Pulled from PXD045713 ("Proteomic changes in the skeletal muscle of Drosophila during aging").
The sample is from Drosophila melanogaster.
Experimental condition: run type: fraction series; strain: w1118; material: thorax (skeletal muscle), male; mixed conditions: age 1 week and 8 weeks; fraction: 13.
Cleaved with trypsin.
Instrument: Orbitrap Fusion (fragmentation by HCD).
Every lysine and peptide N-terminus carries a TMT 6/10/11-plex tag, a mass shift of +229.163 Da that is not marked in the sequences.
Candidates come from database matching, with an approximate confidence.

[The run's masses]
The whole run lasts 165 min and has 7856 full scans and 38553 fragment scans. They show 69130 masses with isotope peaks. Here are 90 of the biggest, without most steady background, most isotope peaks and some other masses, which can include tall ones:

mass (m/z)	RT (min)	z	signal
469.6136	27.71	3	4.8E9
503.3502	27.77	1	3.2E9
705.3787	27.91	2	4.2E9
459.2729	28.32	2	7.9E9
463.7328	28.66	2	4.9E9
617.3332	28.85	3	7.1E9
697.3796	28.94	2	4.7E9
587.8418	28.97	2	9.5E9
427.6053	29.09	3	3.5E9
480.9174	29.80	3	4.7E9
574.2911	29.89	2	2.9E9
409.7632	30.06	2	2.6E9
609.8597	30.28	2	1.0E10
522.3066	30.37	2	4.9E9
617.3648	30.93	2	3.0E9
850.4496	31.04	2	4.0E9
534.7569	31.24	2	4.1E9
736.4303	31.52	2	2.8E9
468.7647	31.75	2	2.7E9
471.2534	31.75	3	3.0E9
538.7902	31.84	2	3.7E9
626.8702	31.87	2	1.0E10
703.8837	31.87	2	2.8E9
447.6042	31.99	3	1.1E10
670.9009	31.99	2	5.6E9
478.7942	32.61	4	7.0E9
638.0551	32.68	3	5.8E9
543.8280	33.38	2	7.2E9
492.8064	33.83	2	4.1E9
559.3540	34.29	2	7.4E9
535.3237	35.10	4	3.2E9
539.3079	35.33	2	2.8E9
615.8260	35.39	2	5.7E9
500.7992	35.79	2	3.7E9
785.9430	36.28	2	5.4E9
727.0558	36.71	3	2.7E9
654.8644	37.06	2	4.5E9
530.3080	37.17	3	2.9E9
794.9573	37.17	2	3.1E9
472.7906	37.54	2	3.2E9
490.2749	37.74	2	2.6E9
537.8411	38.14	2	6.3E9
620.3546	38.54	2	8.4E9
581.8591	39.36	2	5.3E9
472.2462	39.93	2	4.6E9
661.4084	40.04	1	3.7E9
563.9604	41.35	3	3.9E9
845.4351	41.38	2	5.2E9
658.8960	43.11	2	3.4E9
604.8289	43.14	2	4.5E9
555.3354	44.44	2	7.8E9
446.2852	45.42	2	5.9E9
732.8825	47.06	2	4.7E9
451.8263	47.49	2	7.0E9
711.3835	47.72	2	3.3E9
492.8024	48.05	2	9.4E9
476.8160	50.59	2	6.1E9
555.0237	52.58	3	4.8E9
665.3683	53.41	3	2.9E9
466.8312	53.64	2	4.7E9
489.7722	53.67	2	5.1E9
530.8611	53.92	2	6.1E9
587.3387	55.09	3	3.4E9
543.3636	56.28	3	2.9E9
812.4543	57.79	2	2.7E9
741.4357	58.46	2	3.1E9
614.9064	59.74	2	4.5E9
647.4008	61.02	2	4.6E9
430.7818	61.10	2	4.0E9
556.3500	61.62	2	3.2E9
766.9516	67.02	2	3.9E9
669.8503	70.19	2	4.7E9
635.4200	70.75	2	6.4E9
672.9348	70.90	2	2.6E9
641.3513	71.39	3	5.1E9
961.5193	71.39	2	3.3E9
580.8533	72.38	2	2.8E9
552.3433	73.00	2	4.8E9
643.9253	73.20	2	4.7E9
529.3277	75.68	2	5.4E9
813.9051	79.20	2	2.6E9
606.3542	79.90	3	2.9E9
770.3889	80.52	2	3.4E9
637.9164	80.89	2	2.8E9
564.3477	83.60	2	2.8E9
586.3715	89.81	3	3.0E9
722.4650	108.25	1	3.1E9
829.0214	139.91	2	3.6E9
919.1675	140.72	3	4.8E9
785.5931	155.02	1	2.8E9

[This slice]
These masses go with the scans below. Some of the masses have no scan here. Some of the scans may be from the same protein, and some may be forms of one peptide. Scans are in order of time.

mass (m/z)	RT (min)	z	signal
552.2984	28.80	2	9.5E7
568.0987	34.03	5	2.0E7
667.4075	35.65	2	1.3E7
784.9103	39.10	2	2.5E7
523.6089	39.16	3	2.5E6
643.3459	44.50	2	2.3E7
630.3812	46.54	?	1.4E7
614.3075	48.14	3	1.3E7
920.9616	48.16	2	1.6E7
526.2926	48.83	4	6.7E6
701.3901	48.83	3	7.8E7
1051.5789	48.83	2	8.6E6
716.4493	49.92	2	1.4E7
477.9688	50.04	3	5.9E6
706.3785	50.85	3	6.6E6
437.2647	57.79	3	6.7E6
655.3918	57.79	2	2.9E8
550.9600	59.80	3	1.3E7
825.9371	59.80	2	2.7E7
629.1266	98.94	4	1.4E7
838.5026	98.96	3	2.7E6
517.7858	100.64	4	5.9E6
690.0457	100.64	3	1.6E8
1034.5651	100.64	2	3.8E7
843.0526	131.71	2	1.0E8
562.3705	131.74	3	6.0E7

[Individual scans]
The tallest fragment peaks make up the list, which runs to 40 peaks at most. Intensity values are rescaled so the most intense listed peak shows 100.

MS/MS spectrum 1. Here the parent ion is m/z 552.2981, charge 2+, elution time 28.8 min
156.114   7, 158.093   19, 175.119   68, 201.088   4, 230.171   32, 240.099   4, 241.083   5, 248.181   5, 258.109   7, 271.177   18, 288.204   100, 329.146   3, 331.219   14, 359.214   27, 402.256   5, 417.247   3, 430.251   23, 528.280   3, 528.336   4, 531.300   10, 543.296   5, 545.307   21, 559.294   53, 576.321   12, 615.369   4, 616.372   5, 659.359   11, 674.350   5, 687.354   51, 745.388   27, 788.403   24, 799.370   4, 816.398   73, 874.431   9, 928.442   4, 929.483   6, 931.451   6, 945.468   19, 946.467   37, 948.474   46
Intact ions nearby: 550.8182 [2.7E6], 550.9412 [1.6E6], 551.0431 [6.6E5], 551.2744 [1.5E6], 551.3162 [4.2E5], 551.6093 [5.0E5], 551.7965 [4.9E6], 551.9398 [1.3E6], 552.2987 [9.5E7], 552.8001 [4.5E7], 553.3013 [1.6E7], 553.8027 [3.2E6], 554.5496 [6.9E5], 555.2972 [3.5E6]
What each peak is:
m/z 175.12: y1 +R
m/z 288.20: y2 +L
m/z 417.25: y3 +E
m/z 545.31: y4 +Q
m/z 674.35: y5 +E
m/z 745.39: y6 +A
m/z 359.21: b1 +E
m/z 430.25: b2 +A
m/z 559.29: b3 +E
m/z 687.35: b4 +Q
m/z 816.40: b5 +E
m/z 929.48: b6 +L
m/z 158.09: y1-NH3
m/z 271.18: y2-NH3
m/z 528.28: y4-NH3
m/z 799.37: b5-NH3
m/z 331.22: a1
m/z 402.26: a2
m/z 531.30: a3
m/z 659.36: a4
m/z 788.40: a5
m/z 543.30: precursor-H2O(2+)
m/z 201.09: internal AE
m/z 240.10: internal EQ-H2O
m/z 258.11: internal EQ
m/z 329.15: internal AEQ
m/z 230.17: tag ion
Peptide candidates:
* EAEQELR: 0.99

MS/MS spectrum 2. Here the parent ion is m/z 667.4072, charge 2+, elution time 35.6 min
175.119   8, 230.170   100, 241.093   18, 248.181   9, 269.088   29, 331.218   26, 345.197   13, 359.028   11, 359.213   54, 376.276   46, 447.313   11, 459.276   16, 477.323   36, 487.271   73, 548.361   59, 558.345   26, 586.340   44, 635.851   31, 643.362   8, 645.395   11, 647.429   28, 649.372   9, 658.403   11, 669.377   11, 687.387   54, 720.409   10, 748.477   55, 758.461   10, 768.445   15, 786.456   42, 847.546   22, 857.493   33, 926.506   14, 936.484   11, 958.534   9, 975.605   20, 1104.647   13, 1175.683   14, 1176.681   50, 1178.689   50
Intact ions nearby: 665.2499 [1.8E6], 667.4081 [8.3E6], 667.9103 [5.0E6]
What each peak is:
m/z 376.28: y1 +K
m/z 477.32: y2 +T
m/z 548.36: y3 +A
m/z 647.43: y4 +V
m/z 748.48: y5 +T
m/z 847.55: y6 +V
m/z 975.61: y7 +Q
m/z 359.21: b1 +E
m/z 487.27: b2 +Q
m/z 586.34: b3 +V
m/z 687.39: b4 +T
m/z 786.46: b5 +V
m/z 857.49: b6 +A
m/z 958.53: b7 +T
m/z 669.38: b4-H2O
m/z 768.45: b5-H2O
m/z 331.22: a1
m/z 459.28: a2
m/z 558.35: a3
m/z 758.46: a5
m/z 658.40: precursor-H2O(2+)
m/z 230.17: tag ion
Peptide candidates:
* EQVTVATK: 0.99

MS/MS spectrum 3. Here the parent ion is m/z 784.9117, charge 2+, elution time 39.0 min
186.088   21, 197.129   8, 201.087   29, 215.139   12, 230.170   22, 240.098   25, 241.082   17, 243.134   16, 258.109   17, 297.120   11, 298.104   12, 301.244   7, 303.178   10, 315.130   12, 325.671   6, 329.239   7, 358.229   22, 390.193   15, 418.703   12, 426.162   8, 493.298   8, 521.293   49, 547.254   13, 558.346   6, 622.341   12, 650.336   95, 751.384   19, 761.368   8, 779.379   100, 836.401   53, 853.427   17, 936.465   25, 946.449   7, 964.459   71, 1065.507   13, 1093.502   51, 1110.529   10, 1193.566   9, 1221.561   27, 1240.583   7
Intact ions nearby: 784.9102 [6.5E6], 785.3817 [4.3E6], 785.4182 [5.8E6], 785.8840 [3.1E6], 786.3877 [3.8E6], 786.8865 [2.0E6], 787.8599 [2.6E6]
What each peak is:
m/z 303.18: y2 +QR
m/z 1240.58: y10
m/z 329.24: b1 +V
m/z 558.35: b3 +TQ
m/z 301.24: a1
m/z 230.17: tag ion
Peptide candidates:
* VTQLSESYEQR: 0.90

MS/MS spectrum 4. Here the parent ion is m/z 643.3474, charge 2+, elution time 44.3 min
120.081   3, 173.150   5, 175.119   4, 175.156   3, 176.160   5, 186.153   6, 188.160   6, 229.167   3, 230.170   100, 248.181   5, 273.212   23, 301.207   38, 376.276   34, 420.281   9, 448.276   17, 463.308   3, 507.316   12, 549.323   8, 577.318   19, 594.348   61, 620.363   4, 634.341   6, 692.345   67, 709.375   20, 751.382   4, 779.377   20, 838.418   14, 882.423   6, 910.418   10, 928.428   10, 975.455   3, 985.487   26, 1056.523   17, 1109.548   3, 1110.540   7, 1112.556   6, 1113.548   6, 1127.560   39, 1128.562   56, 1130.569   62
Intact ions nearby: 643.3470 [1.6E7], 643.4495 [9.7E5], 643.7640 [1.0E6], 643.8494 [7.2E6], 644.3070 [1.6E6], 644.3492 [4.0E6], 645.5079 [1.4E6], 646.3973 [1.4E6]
What each peak is:
m/z 376.28: y1 +K
m/z 507.32: y2 +M
m/z 594.35: y3 +S
m/z 709.38: y4 +D
m/z 838.42: y5 +E
m/z 985.49: y6 +F
m/z 301.21: b1 +A
m/z 448.28: b2 +F
m/z 577.32: b3 +E
m/z 692.35: b4 +D
m/z 779.38: b5 +S
m/z 910.42: b6 +M
m/z 273.21: a1
m/z 420.28: a2
m/z 549.32: a3
m/z 751.38: a5
m/z 882.42: a6
m/z 634.34: precursor-H2O(2+)
m/z 120.08: imm(F)
m/z 230.17: tag ion
Peptide candidates:
* AFEDSMK: 0.99

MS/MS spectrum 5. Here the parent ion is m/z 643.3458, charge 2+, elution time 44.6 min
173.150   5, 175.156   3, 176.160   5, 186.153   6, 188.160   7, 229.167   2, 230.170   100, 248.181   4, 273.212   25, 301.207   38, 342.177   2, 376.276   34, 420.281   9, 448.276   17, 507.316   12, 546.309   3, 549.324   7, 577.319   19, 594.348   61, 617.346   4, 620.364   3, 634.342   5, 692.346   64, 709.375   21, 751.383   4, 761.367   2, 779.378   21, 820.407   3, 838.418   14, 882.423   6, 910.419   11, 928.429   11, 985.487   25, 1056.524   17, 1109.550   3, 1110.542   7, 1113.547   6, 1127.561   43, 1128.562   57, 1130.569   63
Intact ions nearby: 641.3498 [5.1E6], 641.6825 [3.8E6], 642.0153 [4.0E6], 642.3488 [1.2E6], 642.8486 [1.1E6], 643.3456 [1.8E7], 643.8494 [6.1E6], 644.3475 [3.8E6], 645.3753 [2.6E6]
Same precursor as scan 4 and at about the same time. Recurring here: that scan's b5, b6, y1, y2, y3, y4, y5 and y6.
What each peak is:
m/z 376.28: y1 +K
m/z 507.32: y2 +M
m/z 594.35: y3 +S
m/z 709.38: y4 +D
m/z 838.42: y5 +E
m/z 985.49: y6 +F
m/z 301.21: b1 +A
m/z 448.28: b2 +F
m/z 577.32: b3 +E
m/z 692.35: b4 +D
m/z 779.38: b5 +S
m/z 910.42: b6 +M
m/z 820.41: y5-H2O
m/z 761.37: b5-H2O
m/z 273.21: a1
m/z 420.28: a2
m/z 549.32: a3
m/z 751.38: a5
m/z 882.42: a6
m/z 634.34: precursor-H2O(2+)
m/z 230.17: tag ion
Peptide candidates:
* AFEDSMK: 0.99

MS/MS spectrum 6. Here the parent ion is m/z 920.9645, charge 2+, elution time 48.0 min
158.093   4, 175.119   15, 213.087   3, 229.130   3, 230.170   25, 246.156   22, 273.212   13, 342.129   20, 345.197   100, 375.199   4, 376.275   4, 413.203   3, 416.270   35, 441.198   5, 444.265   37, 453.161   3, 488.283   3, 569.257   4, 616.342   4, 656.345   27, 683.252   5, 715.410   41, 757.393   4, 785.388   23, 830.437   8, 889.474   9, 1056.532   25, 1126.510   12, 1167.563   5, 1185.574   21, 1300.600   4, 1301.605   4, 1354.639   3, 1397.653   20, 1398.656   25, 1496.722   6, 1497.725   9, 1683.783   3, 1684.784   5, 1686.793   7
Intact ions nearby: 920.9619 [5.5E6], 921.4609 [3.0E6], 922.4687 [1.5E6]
What each peak is:
m/z 175.12: y1 +R
m/z 246.16: y2 +A
m/z 375.20: y3 +E
m/z 488.28: y4 +I
m/z 616.34: y5 +Q
m/z 715.41: y6 +V
m/z 830.44: y7 +D
m/z 1056.53: y9 +PE
m/z 1185.57: y10 +E
m/z 1300.60: y11 +D
m/z 1397.65: y12 +P
m/z 1496.72: y13 +V
m/z 345.20: b1 +D
m/z 444.27: b2 +V
m/z 656.35: b4 +PD
m/z 785.39: b5 +E
m/z 1126.51: b8 +PED
m/z 158.09: y1-NH3
m/z 229.13: y2-NH3
m/z 1167.56: y10-H2O
m/z 416.27: a2
m/z 757.39: a5
m/z 213.09: internal PD
m/z 342.13: internal PDE
m/z 441.20: internal VPDE
m/z 569.26: internal PEDVQ
m/z 683.25: internal PDEPED
m/z 230.17: tag ion
m/z 1301.61: y11 iso1
m/z 1398.66: y12 iso1
m/z 1497.73: y13 iso1
Peptide candidates:
* DVPDEPEDVQIEAR: 0.99

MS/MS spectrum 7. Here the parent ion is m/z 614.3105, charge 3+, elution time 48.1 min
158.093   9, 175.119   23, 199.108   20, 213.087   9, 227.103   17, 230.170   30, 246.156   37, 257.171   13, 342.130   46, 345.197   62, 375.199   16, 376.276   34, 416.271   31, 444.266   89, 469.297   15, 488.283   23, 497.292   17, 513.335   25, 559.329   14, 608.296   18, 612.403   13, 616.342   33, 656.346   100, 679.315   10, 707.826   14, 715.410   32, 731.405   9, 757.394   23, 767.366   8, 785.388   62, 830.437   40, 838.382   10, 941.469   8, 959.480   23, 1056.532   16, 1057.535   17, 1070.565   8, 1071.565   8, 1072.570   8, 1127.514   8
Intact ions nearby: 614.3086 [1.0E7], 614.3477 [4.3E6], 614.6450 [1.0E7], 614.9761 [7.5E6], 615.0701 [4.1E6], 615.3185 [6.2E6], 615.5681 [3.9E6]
Same neutral mass as scan 6, at another charge and at about the same time. Recurring here: that scan's y1, y2, y3, y4, y5, y6, y7 and y9.
What each peak is:
m/z 175.12: y1 +R
m/z 246.16: y2 +A
m/z 375.20: y3 +E
m/z 488.28: y4 +I
m/z 616.34: y5 +Q
m/z 715.41: y6 +V
m/z 830.44: y7 +D
m/z 959.48: y8 +E
m/z 1056.53: y9 +P
m/z 345.20: b1 +D
m/z 444.27: b2 +V
m/z 656.35: b4 +PD
m/z 785.39: b5 +E
m/z 158.09: y1-NH3
m/z 941.47: y8-H2O
m/z 416.27: a2
m/z 757.39: a5
m/z 199.11: internal EP-CO
m/z 213.09: internal PD
m/z 227.10: internal EP
m/z 342.13: internal PDE
m/z 230.17: tag ion
m/z 1057.54: y9 iso1
Peptide candidates:
* DVPDEPEDVQIEAR: 0.99

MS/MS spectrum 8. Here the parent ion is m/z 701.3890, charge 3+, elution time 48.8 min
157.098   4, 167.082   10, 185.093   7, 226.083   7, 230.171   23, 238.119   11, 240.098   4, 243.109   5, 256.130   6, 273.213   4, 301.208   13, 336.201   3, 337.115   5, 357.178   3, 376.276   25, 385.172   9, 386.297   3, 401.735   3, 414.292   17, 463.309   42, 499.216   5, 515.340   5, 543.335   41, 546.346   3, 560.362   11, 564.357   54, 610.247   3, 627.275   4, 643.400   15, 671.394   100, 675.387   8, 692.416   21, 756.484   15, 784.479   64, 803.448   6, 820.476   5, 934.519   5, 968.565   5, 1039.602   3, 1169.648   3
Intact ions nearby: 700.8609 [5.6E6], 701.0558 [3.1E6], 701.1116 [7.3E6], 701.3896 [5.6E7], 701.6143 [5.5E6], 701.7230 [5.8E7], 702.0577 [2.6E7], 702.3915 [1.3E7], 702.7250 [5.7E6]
What each peak is:
m/z 376.28: y1 +K
m/z 463.31: y2 +S
m/z 564.36: y3 +T
m/z 692.42: y4 +Q
m/z 820.48: y5 +Q
m/z 934.52: y6 +N
m/z 301.21: b1 +A
m/z 414.29: b2 +L
m/z 543.34: b3 +E
m/z 671.39: b4 +Q
m/z 784.48: b5 +L
m/z 968.57: b7 +PS
m/z 1039.60: b8 +A
m/z 546.35: y3-H2O
m/z 675.39: y4-NH3
m/z 803.45: y5-NH3
m/z 401.74: y5-H2O(2+)
m/z 273.21: a1
m/z 386.30: a2
m/z 515.34: a3
m/z 643.40: a4
m/z 756.48: a5
m/z 157.10: internal PS-CO
m/z 167.08: internal PS-H2O
m/z 185.09: internal PS
m/z 238.12: internal PSA-H2O
m/z 243.11: internal NQ
m/z 256.13: internal PSA
m/z 385.17: internal PSAE
m/z 499.22: internal PSAEN
m/z 627.28: internal PSAENQ
m/z 230.17: tag ion
Peptide candidates:
* ALEQLPSAENQQTSK: 0.99

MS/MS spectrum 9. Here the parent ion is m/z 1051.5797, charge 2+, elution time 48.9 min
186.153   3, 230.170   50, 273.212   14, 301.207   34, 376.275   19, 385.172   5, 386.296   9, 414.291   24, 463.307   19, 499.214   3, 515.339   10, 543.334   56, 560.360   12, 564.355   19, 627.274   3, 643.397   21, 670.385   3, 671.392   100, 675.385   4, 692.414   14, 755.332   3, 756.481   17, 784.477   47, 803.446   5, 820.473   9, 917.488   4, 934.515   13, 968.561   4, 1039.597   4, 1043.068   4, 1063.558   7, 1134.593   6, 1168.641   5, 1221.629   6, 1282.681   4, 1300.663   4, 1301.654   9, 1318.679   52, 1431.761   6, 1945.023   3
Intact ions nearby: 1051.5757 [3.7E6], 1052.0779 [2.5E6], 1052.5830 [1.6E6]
The same neutral mass as scan 8, in a different charge state and at about the same time. Shared peaks include scan 8's b7, b8, y1, y2, y3, y4, y5 and y6.
What each peak is:
m/z 376.28: y1 +K
m/z 463.31: y2 +S
m/z 564.36: y3 +T
m/z 692.41: y4 +Q
m/z 820.47: y5 +Q
m/z 934.52: y6 +N
m/z 1063.56: y7 +E
m/z 1134.59: y8 +A
m/z 1221.63: y9 +S
m/z 1318.68: y10 +P
m/z 1431.76: y11 +L
m/z 301.21: b1 +A
m/z 414.29: b2 +L
m/z 543.33: b3 +E
m/z 671.39: b4 +Q
m/z 784.48: b5 +L
m/z 968.56: b7 +PS
m/z 1039.60: b8 +A
m/z 1168.64: b9 +E
m/z 1282.68: b10 +N
m/z 675.39: y4-NH3
m/z 803.45: y5-NH3
m/z 917.49: y6-NH3
m/z 1300.66: y10-H2O
m/z 1301.65: y10-NH3
m/z 273.21: a1
m/z 386.30: a2
m/z 515.34: a3
m/z 643.40: a4
m/z 756.48: a5
m/z 1043.07: precursor-NH3(2+)
m/z 385.17: internal PSAE
m/z 499.21: internal PSAEN
m/z 627.27: internal PSAENQ
m/z 230.17: tag ion
Peptide candidates:
* ALEQLPSAENQQTSK: 0.99

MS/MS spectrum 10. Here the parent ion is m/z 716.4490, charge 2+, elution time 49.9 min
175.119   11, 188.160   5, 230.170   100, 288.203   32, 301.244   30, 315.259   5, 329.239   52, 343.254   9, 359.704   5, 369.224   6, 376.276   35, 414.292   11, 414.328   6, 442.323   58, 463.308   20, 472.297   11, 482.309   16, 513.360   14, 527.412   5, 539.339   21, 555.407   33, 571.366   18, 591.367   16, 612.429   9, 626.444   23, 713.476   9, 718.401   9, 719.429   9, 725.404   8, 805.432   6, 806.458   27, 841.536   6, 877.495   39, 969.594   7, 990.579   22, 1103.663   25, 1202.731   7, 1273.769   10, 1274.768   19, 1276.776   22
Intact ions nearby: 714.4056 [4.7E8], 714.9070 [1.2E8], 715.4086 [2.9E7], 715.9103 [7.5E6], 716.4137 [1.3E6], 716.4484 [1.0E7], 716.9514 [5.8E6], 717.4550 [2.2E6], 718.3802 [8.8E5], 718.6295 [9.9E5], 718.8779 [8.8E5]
What each peak is:
m/z 376.28: y1 +K
m/z 463.31: y2 +S
m/z 591.37: y3 +Q
m/z 719.43: y4 +Q
m/z 806.46: y5 +S
m/z 877.50: y6 +A
m/z 990.58: y7 +I
m/z 1103.66: y8 +L
m/z 329.24: b1 +V
m/z 442.32: b2 +L
m/z 555.41: b3 +I
m/z 626.44: b4 +A
m/z 713.48: b5 +S
m/z 841.54: b6 +Q
m/z 969.59: b7 +Q
m/z 301.24: a1
m/z 414.33: a2
m/z 527.41: a3
m/z 230.17: tag ion
Peptide candidates:
* VLIASQQSK: 0.99

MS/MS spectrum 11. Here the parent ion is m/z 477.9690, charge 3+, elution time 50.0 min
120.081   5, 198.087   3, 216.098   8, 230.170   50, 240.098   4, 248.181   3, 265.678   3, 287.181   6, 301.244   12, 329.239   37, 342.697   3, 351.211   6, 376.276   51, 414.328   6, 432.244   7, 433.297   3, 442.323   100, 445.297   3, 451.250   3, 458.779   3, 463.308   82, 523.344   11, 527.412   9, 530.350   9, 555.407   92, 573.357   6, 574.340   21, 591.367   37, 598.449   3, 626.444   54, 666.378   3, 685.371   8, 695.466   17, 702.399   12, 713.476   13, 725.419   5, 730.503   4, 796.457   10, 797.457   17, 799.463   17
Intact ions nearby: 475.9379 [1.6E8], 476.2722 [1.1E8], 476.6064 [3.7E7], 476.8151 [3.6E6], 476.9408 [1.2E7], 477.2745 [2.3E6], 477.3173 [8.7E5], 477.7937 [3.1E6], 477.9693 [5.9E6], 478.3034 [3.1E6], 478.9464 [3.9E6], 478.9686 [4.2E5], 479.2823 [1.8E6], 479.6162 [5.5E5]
Same neutral mass as scan 10, in a different charge state and at about the same time. Shared peaks include scan 10's b1, b2, b3, b4, b5, y1, y2 and y3.
What each peak is:
m/z 376.28: y1 +K
m/z 463.31: y2 +S
m/z 591.37: y3 +Q
m/z 329.24: b1 +V
m/z 442.32: b2 +L
m/z 555.41: b3 +I
m/z 626.44: b4 +A
m/z 713.48: b5 +S
m/z 445.30: y2-H2O
m/z 573.36: y3-H2O
m/z 574.34: y3-NH3
m/z 287.18: y3-H2O(2+)
m/z 702.40: y4-NH3
m/z 351.21: y4-H2O(2+)
m/z 695.47: b5-H2O
m/z 301.24: a1
m/z 414.33: a2
m/z 527.41: a3
m/z 598.45: a4
m/z 198.09: internal SQ-H2O
m/z 216.10: internal SQ
m/z 230.17: tag ion
Peptide candidates:
* VLIASQQSK: 0.99

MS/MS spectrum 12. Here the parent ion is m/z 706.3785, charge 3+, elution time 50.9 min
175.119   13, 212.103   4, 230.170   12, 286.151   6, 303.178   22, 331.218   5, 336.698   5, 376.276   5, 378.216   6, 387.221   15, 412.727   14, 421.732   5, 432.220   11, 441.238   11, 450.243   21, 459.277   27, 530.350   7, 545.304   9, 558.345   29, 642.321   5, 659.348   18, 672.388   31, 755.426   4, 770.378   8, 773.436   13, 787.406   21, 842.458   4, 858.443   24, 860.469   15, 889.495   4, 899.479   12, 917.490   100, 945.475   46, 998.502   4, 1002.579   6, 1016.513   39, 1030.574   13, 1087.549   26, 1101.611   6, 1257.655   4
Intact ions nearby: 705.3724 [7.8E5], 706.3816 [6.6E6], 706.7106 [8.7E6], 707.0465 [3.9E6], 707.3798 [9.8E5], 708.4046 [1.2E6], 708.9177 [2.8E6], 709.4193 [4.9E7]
What each peak is:
m/z 175.12: y1 +R
m/z 303.18: y2 +Q
m/z 432.22: y3 +E
m/z 545.30: y4 +L
m/z 659.35: y5 +N
m/z 787.41: y6 +Q
m/z 858.44: y7 +A
m/z 945.48: y8 +S
m/z 1016.51: y9 +A
m/z 1087.55: y10 +A
m/z 1257.66: y12 +GL
m/z 331.22: b1 +T
m/z 459.28: b2 +Q
m/z 558.35: b3 +V
m/z 672.39: b4 +N
m/z 773.44: b5 +T
m/z 860.47: b6 +S
m/z 917.49: b7 +G
m/z 1030.57: b8 +L
m/z 1101.61: b9 +A
m/z 286.15: y2-NH3
m/z 642.32: y5-NH3
m/z 770.38: y6-NH3
m/z 998.50: y9-H2O
m/z 755.43: b5-H2O
m/z 842.46: b6-H2O
m/z 899.48: b7-H2O
m/z 530.35: a3
m/z 889.50: a7
m/z 1002.58: a8
m/z 230.17: tag ion
Peptide candidates:
* TQVNTSGLAASAQNLEQR: 0.99

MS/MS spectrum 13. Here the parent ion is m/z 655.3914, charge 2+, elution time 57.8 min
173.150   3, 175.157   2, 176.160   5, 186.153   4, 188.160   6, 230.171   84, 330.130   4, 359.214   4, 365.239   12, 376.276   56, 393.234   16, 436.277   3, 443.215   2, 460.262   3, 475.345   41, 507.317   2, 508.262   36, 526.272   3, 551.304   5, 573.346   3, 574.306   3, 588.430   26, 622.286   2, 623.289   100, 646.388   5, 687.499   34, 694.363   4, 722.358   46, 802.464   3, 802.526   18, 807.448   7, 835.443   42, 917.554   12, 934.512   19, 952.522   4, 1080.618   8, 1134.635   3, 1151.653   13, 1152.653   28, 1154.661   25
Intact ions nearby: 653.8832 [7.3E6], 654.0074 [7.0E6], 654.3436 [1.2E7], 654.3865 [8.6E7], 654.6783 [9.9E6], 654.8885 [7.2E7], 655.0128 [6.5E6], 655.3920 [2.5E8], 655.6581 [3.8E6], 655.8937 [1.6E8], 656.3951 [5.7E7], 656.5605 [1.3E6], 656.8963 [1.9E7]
What each peak is:
m/z 376.28: y1 +K
m/z 475.35: y2 +V
m/z 588.43: y3 +I
m/z 687.50: y4 +V
m/z 802.53: y5 +D
m/z 917.55: y6 +D
m/z 393.23: b1 +Y
m/z 508.26: b2 +D
m/z 623.29: b3 +D
m/z 722.36: b4 +V
m/z 835.44: b5 +I
m/z 934.51: b6 +V
m/z 365.24: a1
m/z 694.36: a4
m/z 807.45: a5
m/z 646.39: precursor-H2O(2+)
m/z 330.13: internal DDV
m/z 443.22: internal DDVI
m/z 230.17: tag ion
Peptide candidates:
* YDDVIVK: 0.99

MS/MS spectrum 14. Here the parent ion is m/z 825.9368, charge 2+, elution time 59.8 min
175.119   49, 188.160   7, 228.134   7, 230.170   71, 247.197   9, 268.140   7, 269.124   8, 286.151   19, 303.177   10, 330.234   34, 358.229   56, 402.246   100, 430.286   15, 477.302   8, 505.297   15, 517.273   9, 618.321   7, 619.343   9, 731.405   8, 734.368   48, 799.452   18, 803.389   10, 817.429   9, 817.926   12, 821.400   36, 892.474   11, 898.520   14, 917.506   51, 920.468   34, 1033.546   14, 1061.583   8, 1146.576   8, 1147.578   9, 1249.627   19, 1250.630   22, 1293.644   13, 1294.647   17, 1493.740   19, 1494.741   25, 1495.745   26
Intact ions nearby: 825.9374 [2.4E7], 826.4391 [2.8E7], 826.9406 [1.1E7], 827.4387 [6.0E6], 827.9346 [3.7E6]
What each peak is:
m/z 175.12: y1 +R
m/z 303.18: y2 +Q
m/z 402.25: y3 +V
m/z 517.27: y4 +D
m/z 618.32: y5 +T
m/z 731.41: y6 +L
m/z 917.51: y8 +SV
m/z 1146.58: y10 +ND
m/z 1293.64: y11 +F
m/z 358.23: b1 +Q
m/z 505.30: b2 +F
m/z 619.34: b3 +N
m/z 734.37: b4 +D
m/z 821.40: b5 +S
m/z 920.47: b6 +V
m/z 1033.55: b7 +L
m/z 1249.63: b9 +TD
m/z 286.15: y2-NH3
m/z 803.39: b5-H2O
m/z 330.23: a1
m/z 477.30: a2
m/z 892.47: a6
m/z 817.43: precursor-NH3(2+)
m/z 228.13: internal VQ
m/z 230.17: tag ion
m/z 817.93: precursor-NH3(2+) iso1
m/z 1147.58: y10 iso1
m/z 1250.63: b9 iso1
m/z 1294.65: y11 iso1
Peptide candidates:
* QFNDSVLTDVQR: 0.99

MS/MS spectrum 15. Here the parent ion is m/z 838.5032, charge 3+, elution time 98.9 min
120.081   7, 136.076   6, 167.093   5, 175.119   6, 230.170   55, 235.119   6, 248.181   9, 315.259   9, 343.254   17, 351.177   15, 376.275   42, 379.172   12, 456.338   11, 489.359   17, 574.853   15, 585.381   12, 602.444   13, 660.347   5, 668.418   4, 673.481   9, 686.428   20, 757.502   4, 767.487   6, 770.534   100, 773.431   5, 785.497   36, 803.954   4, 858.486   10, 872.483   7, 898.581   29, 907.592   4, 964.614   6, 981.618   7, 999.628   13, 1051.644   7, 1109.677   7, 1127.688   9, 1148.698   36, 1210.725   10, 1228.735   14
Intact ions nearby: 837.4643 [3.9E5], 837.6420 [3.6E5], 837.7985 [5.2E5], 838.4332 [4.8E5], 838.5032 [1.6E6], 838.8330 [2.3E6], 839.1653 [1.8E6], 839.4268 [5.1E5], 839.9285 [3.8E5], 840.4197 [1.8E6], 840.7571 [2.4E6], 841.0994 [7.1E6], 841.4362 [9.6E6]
What each peak is:
m/z 376.28: y1 +K
m/z 489.36: y2 +L
m/z 602.44: y3 +L
m/z 673.48: y4 +A
m/z 770.53: y5 +P
m/z 907.59: y6 +H
m/z 964.61: y7 +G
m/z 1051.64: y8 +S
m/z 1148.70: y9 +P
m/z 574.85: y9(2+)
m/z 343.25: b1 +L
m/z 456.34: b2 +L
m/z 585.38: b3 +E
m/z 686.43: b4 +T
m/z 785.50: b5 +V
m/z 898.58: b6 +L
m/z 999.63: b7 +T
m/z 1127.69: b8 +Q
m/z 1228.74: b9 +T
m/z 803.95: b13(2+)
m/z 872.48: b14(2+) +H
m/z 668.42: b4-H2O
m/z 767.49: b5-H2O
m/z 981.62: b7-H2O
m/z 1109.68: b8-H2O
m/z 1210.73: b9-H2O
m/z 315.26: a1
m/z 757.50: a5
m/z 235.12: internal HP
m/z 379.17: internal HPSG
m/z 230.17: tag ion
Peptide candidates:
* LLETVLTQTHPSGHPALLK: 0.99

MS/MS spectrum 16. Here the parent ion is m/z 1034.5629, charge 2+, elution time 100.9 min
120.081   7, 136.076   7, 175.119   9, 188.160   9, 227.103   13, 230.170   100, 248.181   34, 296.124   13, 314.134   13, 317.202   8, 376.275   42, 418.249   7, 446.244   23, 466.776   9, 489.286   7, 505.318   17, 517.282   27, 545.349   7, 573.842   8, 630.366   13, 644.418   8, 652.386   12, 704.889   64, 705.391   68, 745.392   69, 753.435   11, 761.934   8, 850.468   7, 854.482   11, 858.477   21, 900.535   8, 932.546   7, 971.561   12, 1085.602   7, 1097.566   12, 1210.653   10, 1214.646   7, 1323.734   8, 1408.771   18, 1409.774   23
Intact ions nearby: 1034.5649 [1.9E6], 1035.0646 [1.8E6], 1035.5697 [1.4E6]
What each peak is:
m/z 376.28: y1 +K
m/z 505.32: y2 +E
m/z 652.39: y3 +F
m/z 753.44: y4 +T
m/z 854.48: y5 +T
m/z 1097.57: y7 +NE
m/z 1210.65: y8 +L
m/z 1323.73: y9 +I
m/z 317.20: b1 +S
m/z 446.24: b2 +E
m/z 517.28: b3 +A
m/z 630.37: b4 +I
m/z 745.39: b5 +D
m/z 858.48: b6 +I
m/z 971.56: b7 +L
m/z 1085.60: b8 +N
m/z 1214.65: b9 +E
m/z 418.25: a2
m/z 489.29: a3
m/z 120.08: imm(F)
m/z 230.17: tag ion
Peptide candidates:
* SEAIDILNETTFEK: 0.99

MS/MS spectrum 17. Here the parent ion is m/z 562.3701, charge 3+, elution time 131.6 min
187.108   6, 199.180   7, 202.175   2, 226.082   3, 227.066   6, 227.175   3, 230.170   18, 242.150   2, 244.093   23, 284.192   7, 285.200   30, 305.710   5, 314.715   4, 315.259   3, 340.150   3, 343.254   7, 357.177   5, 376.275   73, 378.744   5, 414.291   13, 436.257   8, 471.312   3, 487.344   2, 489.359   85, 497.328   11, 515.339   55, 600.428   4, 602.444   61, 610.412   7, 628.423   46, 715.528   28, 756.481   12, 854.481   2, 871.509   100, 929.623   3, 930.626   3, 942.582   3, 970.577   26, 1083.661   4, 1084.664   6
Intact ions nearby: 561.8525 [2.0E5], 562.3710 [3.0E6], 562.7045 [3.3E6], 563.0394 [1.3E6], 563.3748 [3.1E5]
What each peak is:
m/z 376.28: y1 +K
m/z 489.36: y2 +L
m/z 602.44: y3 +L
m/z 715.53: y4 +I
m/z 929.62: y6 +DV
m/z 343.25: b1 +L
m/z 414.29: b2 +A
m/z 515.34: b3 +T
m/z 628.42: b4 +I
m/z 756.48: b5 +Q
m/z 871.51: b6 +D
m/z 970.58: b7 +V
m/z 1083.66: b8 +I
m/z 497.33: b3-H2O
m/z 610.41: b4-H2O
m/z 854.48: b6-NH3
m/z 315.26: a1
m/z 487.34: a3
m/z 600.43: a4
m/z 942.58: a7
m/z 199.18: internal IL-CO
m/z 227.18: internal IL
m/z 242.15: internal IQ
m/z 244.09: internal QD
m/z 357.18: internal IQD
m/z 230.17: tag ion
m/z 930.63: y6 iso1
Peptide candidates:
* LATIQDVILLK: 0.99

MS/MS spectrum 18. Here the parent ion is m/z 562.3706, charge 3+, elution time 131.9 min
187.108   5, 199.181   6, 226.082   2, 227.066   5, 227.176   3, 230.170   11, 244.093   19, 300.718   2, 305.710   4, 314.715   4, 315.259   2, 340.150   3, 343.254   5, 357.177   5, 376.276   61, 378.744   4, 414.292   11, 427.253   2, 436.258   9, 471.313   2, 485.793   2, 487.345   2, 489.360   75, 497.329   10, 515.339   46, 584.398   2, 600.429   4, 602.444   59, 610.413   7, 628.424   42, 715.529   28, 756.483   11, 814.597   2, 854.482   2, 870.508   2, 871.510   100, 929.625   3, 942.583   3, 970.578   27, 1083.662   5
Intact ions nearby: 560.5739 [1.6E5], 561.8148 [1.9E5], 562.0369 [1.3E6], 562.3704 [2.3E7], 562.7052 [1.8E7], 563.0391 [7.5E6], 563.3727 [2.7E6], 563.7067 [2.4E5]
The same precursor as scan 17 and at about the same time. Shared peaks include scan 17's b6, b7, b8, y1, y2, y3, y4 and y6.
What each peak is:
m/z 376.28: y1 +K
m/z 489.36: y2 +L
m/z 602.44: y3 +L
m/z 715.53: y4 +I
m/z 814.60: y5 +V
m/z 929.63: y6 +D
m/z 343.25: b1 +L
m/z 414.29: b2 +A
m/z 515.34: b3 +T
m/z 628.42: b4 +I
m/z 756.48: b5 +Q
m/z 871.51: b6 +D
m/z 970.58: b7 +V
m/z 1083.66: b8 +I
m/z 497.33: b3-H2O
m/z 610.41: b4-H2O
m/z 854.48: b6-NH3
m/z 315.26: a1
m/z 487.35: a3
m/z 600.43: a4
m/z 942.58: a7
m/z 199.18: internal IL-CO
m/z 227.18: internal IL
m/z 244.09: internal QD
m/z 357.18: internal IQD
m/z 230.17: tag ion
Peptide candidates:
* LATIQDVILLK: 0.99

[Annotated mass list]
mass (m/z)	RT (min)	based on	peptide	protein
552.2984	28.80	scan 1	EAEQELR	Msp300
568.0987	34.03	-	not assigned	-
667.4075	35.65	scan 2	EQVTVATK	Msp300
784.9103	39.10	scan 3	VTQLSESYEQR	Msp300
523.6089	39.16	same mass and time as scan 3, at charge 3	VTQLSESYEQR	Msp300
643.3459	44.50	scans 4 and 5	AFEDSMK	Msp300
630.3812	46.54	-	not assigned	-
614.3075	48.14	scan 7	DVPDEPEDVQIEAR	Msp300
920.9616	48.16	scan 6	DVPDEPEDVQIEAR	Msp300
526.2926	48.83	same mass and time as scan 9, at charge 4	ALEQLPSAENQQTSK	Msp300
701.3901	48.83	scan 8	ALEQLPSAENQQTSK	Msp300
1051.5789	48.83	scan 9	ALEQLPSAENQQTSK	Msp300
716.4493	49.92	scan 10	VLIASQQSK	Msp300
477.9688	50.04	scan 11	VLIASQQSK	Msp300
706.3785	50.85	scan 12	TQVNTSGLAASAQNLEQR	Msp300
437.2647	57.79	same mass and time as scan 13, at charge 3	YDDVIVK	Msp300
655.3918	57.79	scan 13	YDDVIVK	Msp300
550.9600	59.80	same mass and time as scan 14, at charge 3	QFNDSVLTDVQR	Msp300
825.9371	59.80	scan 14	QFNDSVLTDVQR	Msp300
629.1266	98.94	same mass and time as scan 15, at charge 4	LLETVLTQTHPSGHPALLK	Msp300
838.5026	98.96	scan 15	LLETVLTQTHPSGHPALLK	Msp300
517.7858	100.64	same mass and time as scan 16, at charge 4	SEAIDILNETTFEK	Msp300
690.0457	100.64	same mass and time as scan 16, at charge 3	SEAIDILNETTFEK	Msp300
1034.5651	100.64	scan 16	SEAIDILNETTFEK	Msp300
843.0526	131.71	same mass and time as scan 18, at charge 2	LATIQDVILLK	Msp300
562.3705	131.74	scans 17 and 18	LATIQDVILLK	Msp300

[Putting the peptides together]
- Scans 1, 2, 3, 4, 5, 6, 7, 8, 9, 10, 11, 12, 13, 14, 15, 16, 17 and 18: 13 peptides of Muscle-specific protein 300 kDa (Msp300, M9MRD1). These scans cover residues 3449-3462, 3492-3510, 4963-4973, 7085-7096, 7147-7153, 7386-7392, 8545-8552, 8696-8709, 9880-9888, 10465-10471, 11284-11294, 11583-11600 and 11755-11769 of its 12345 residues.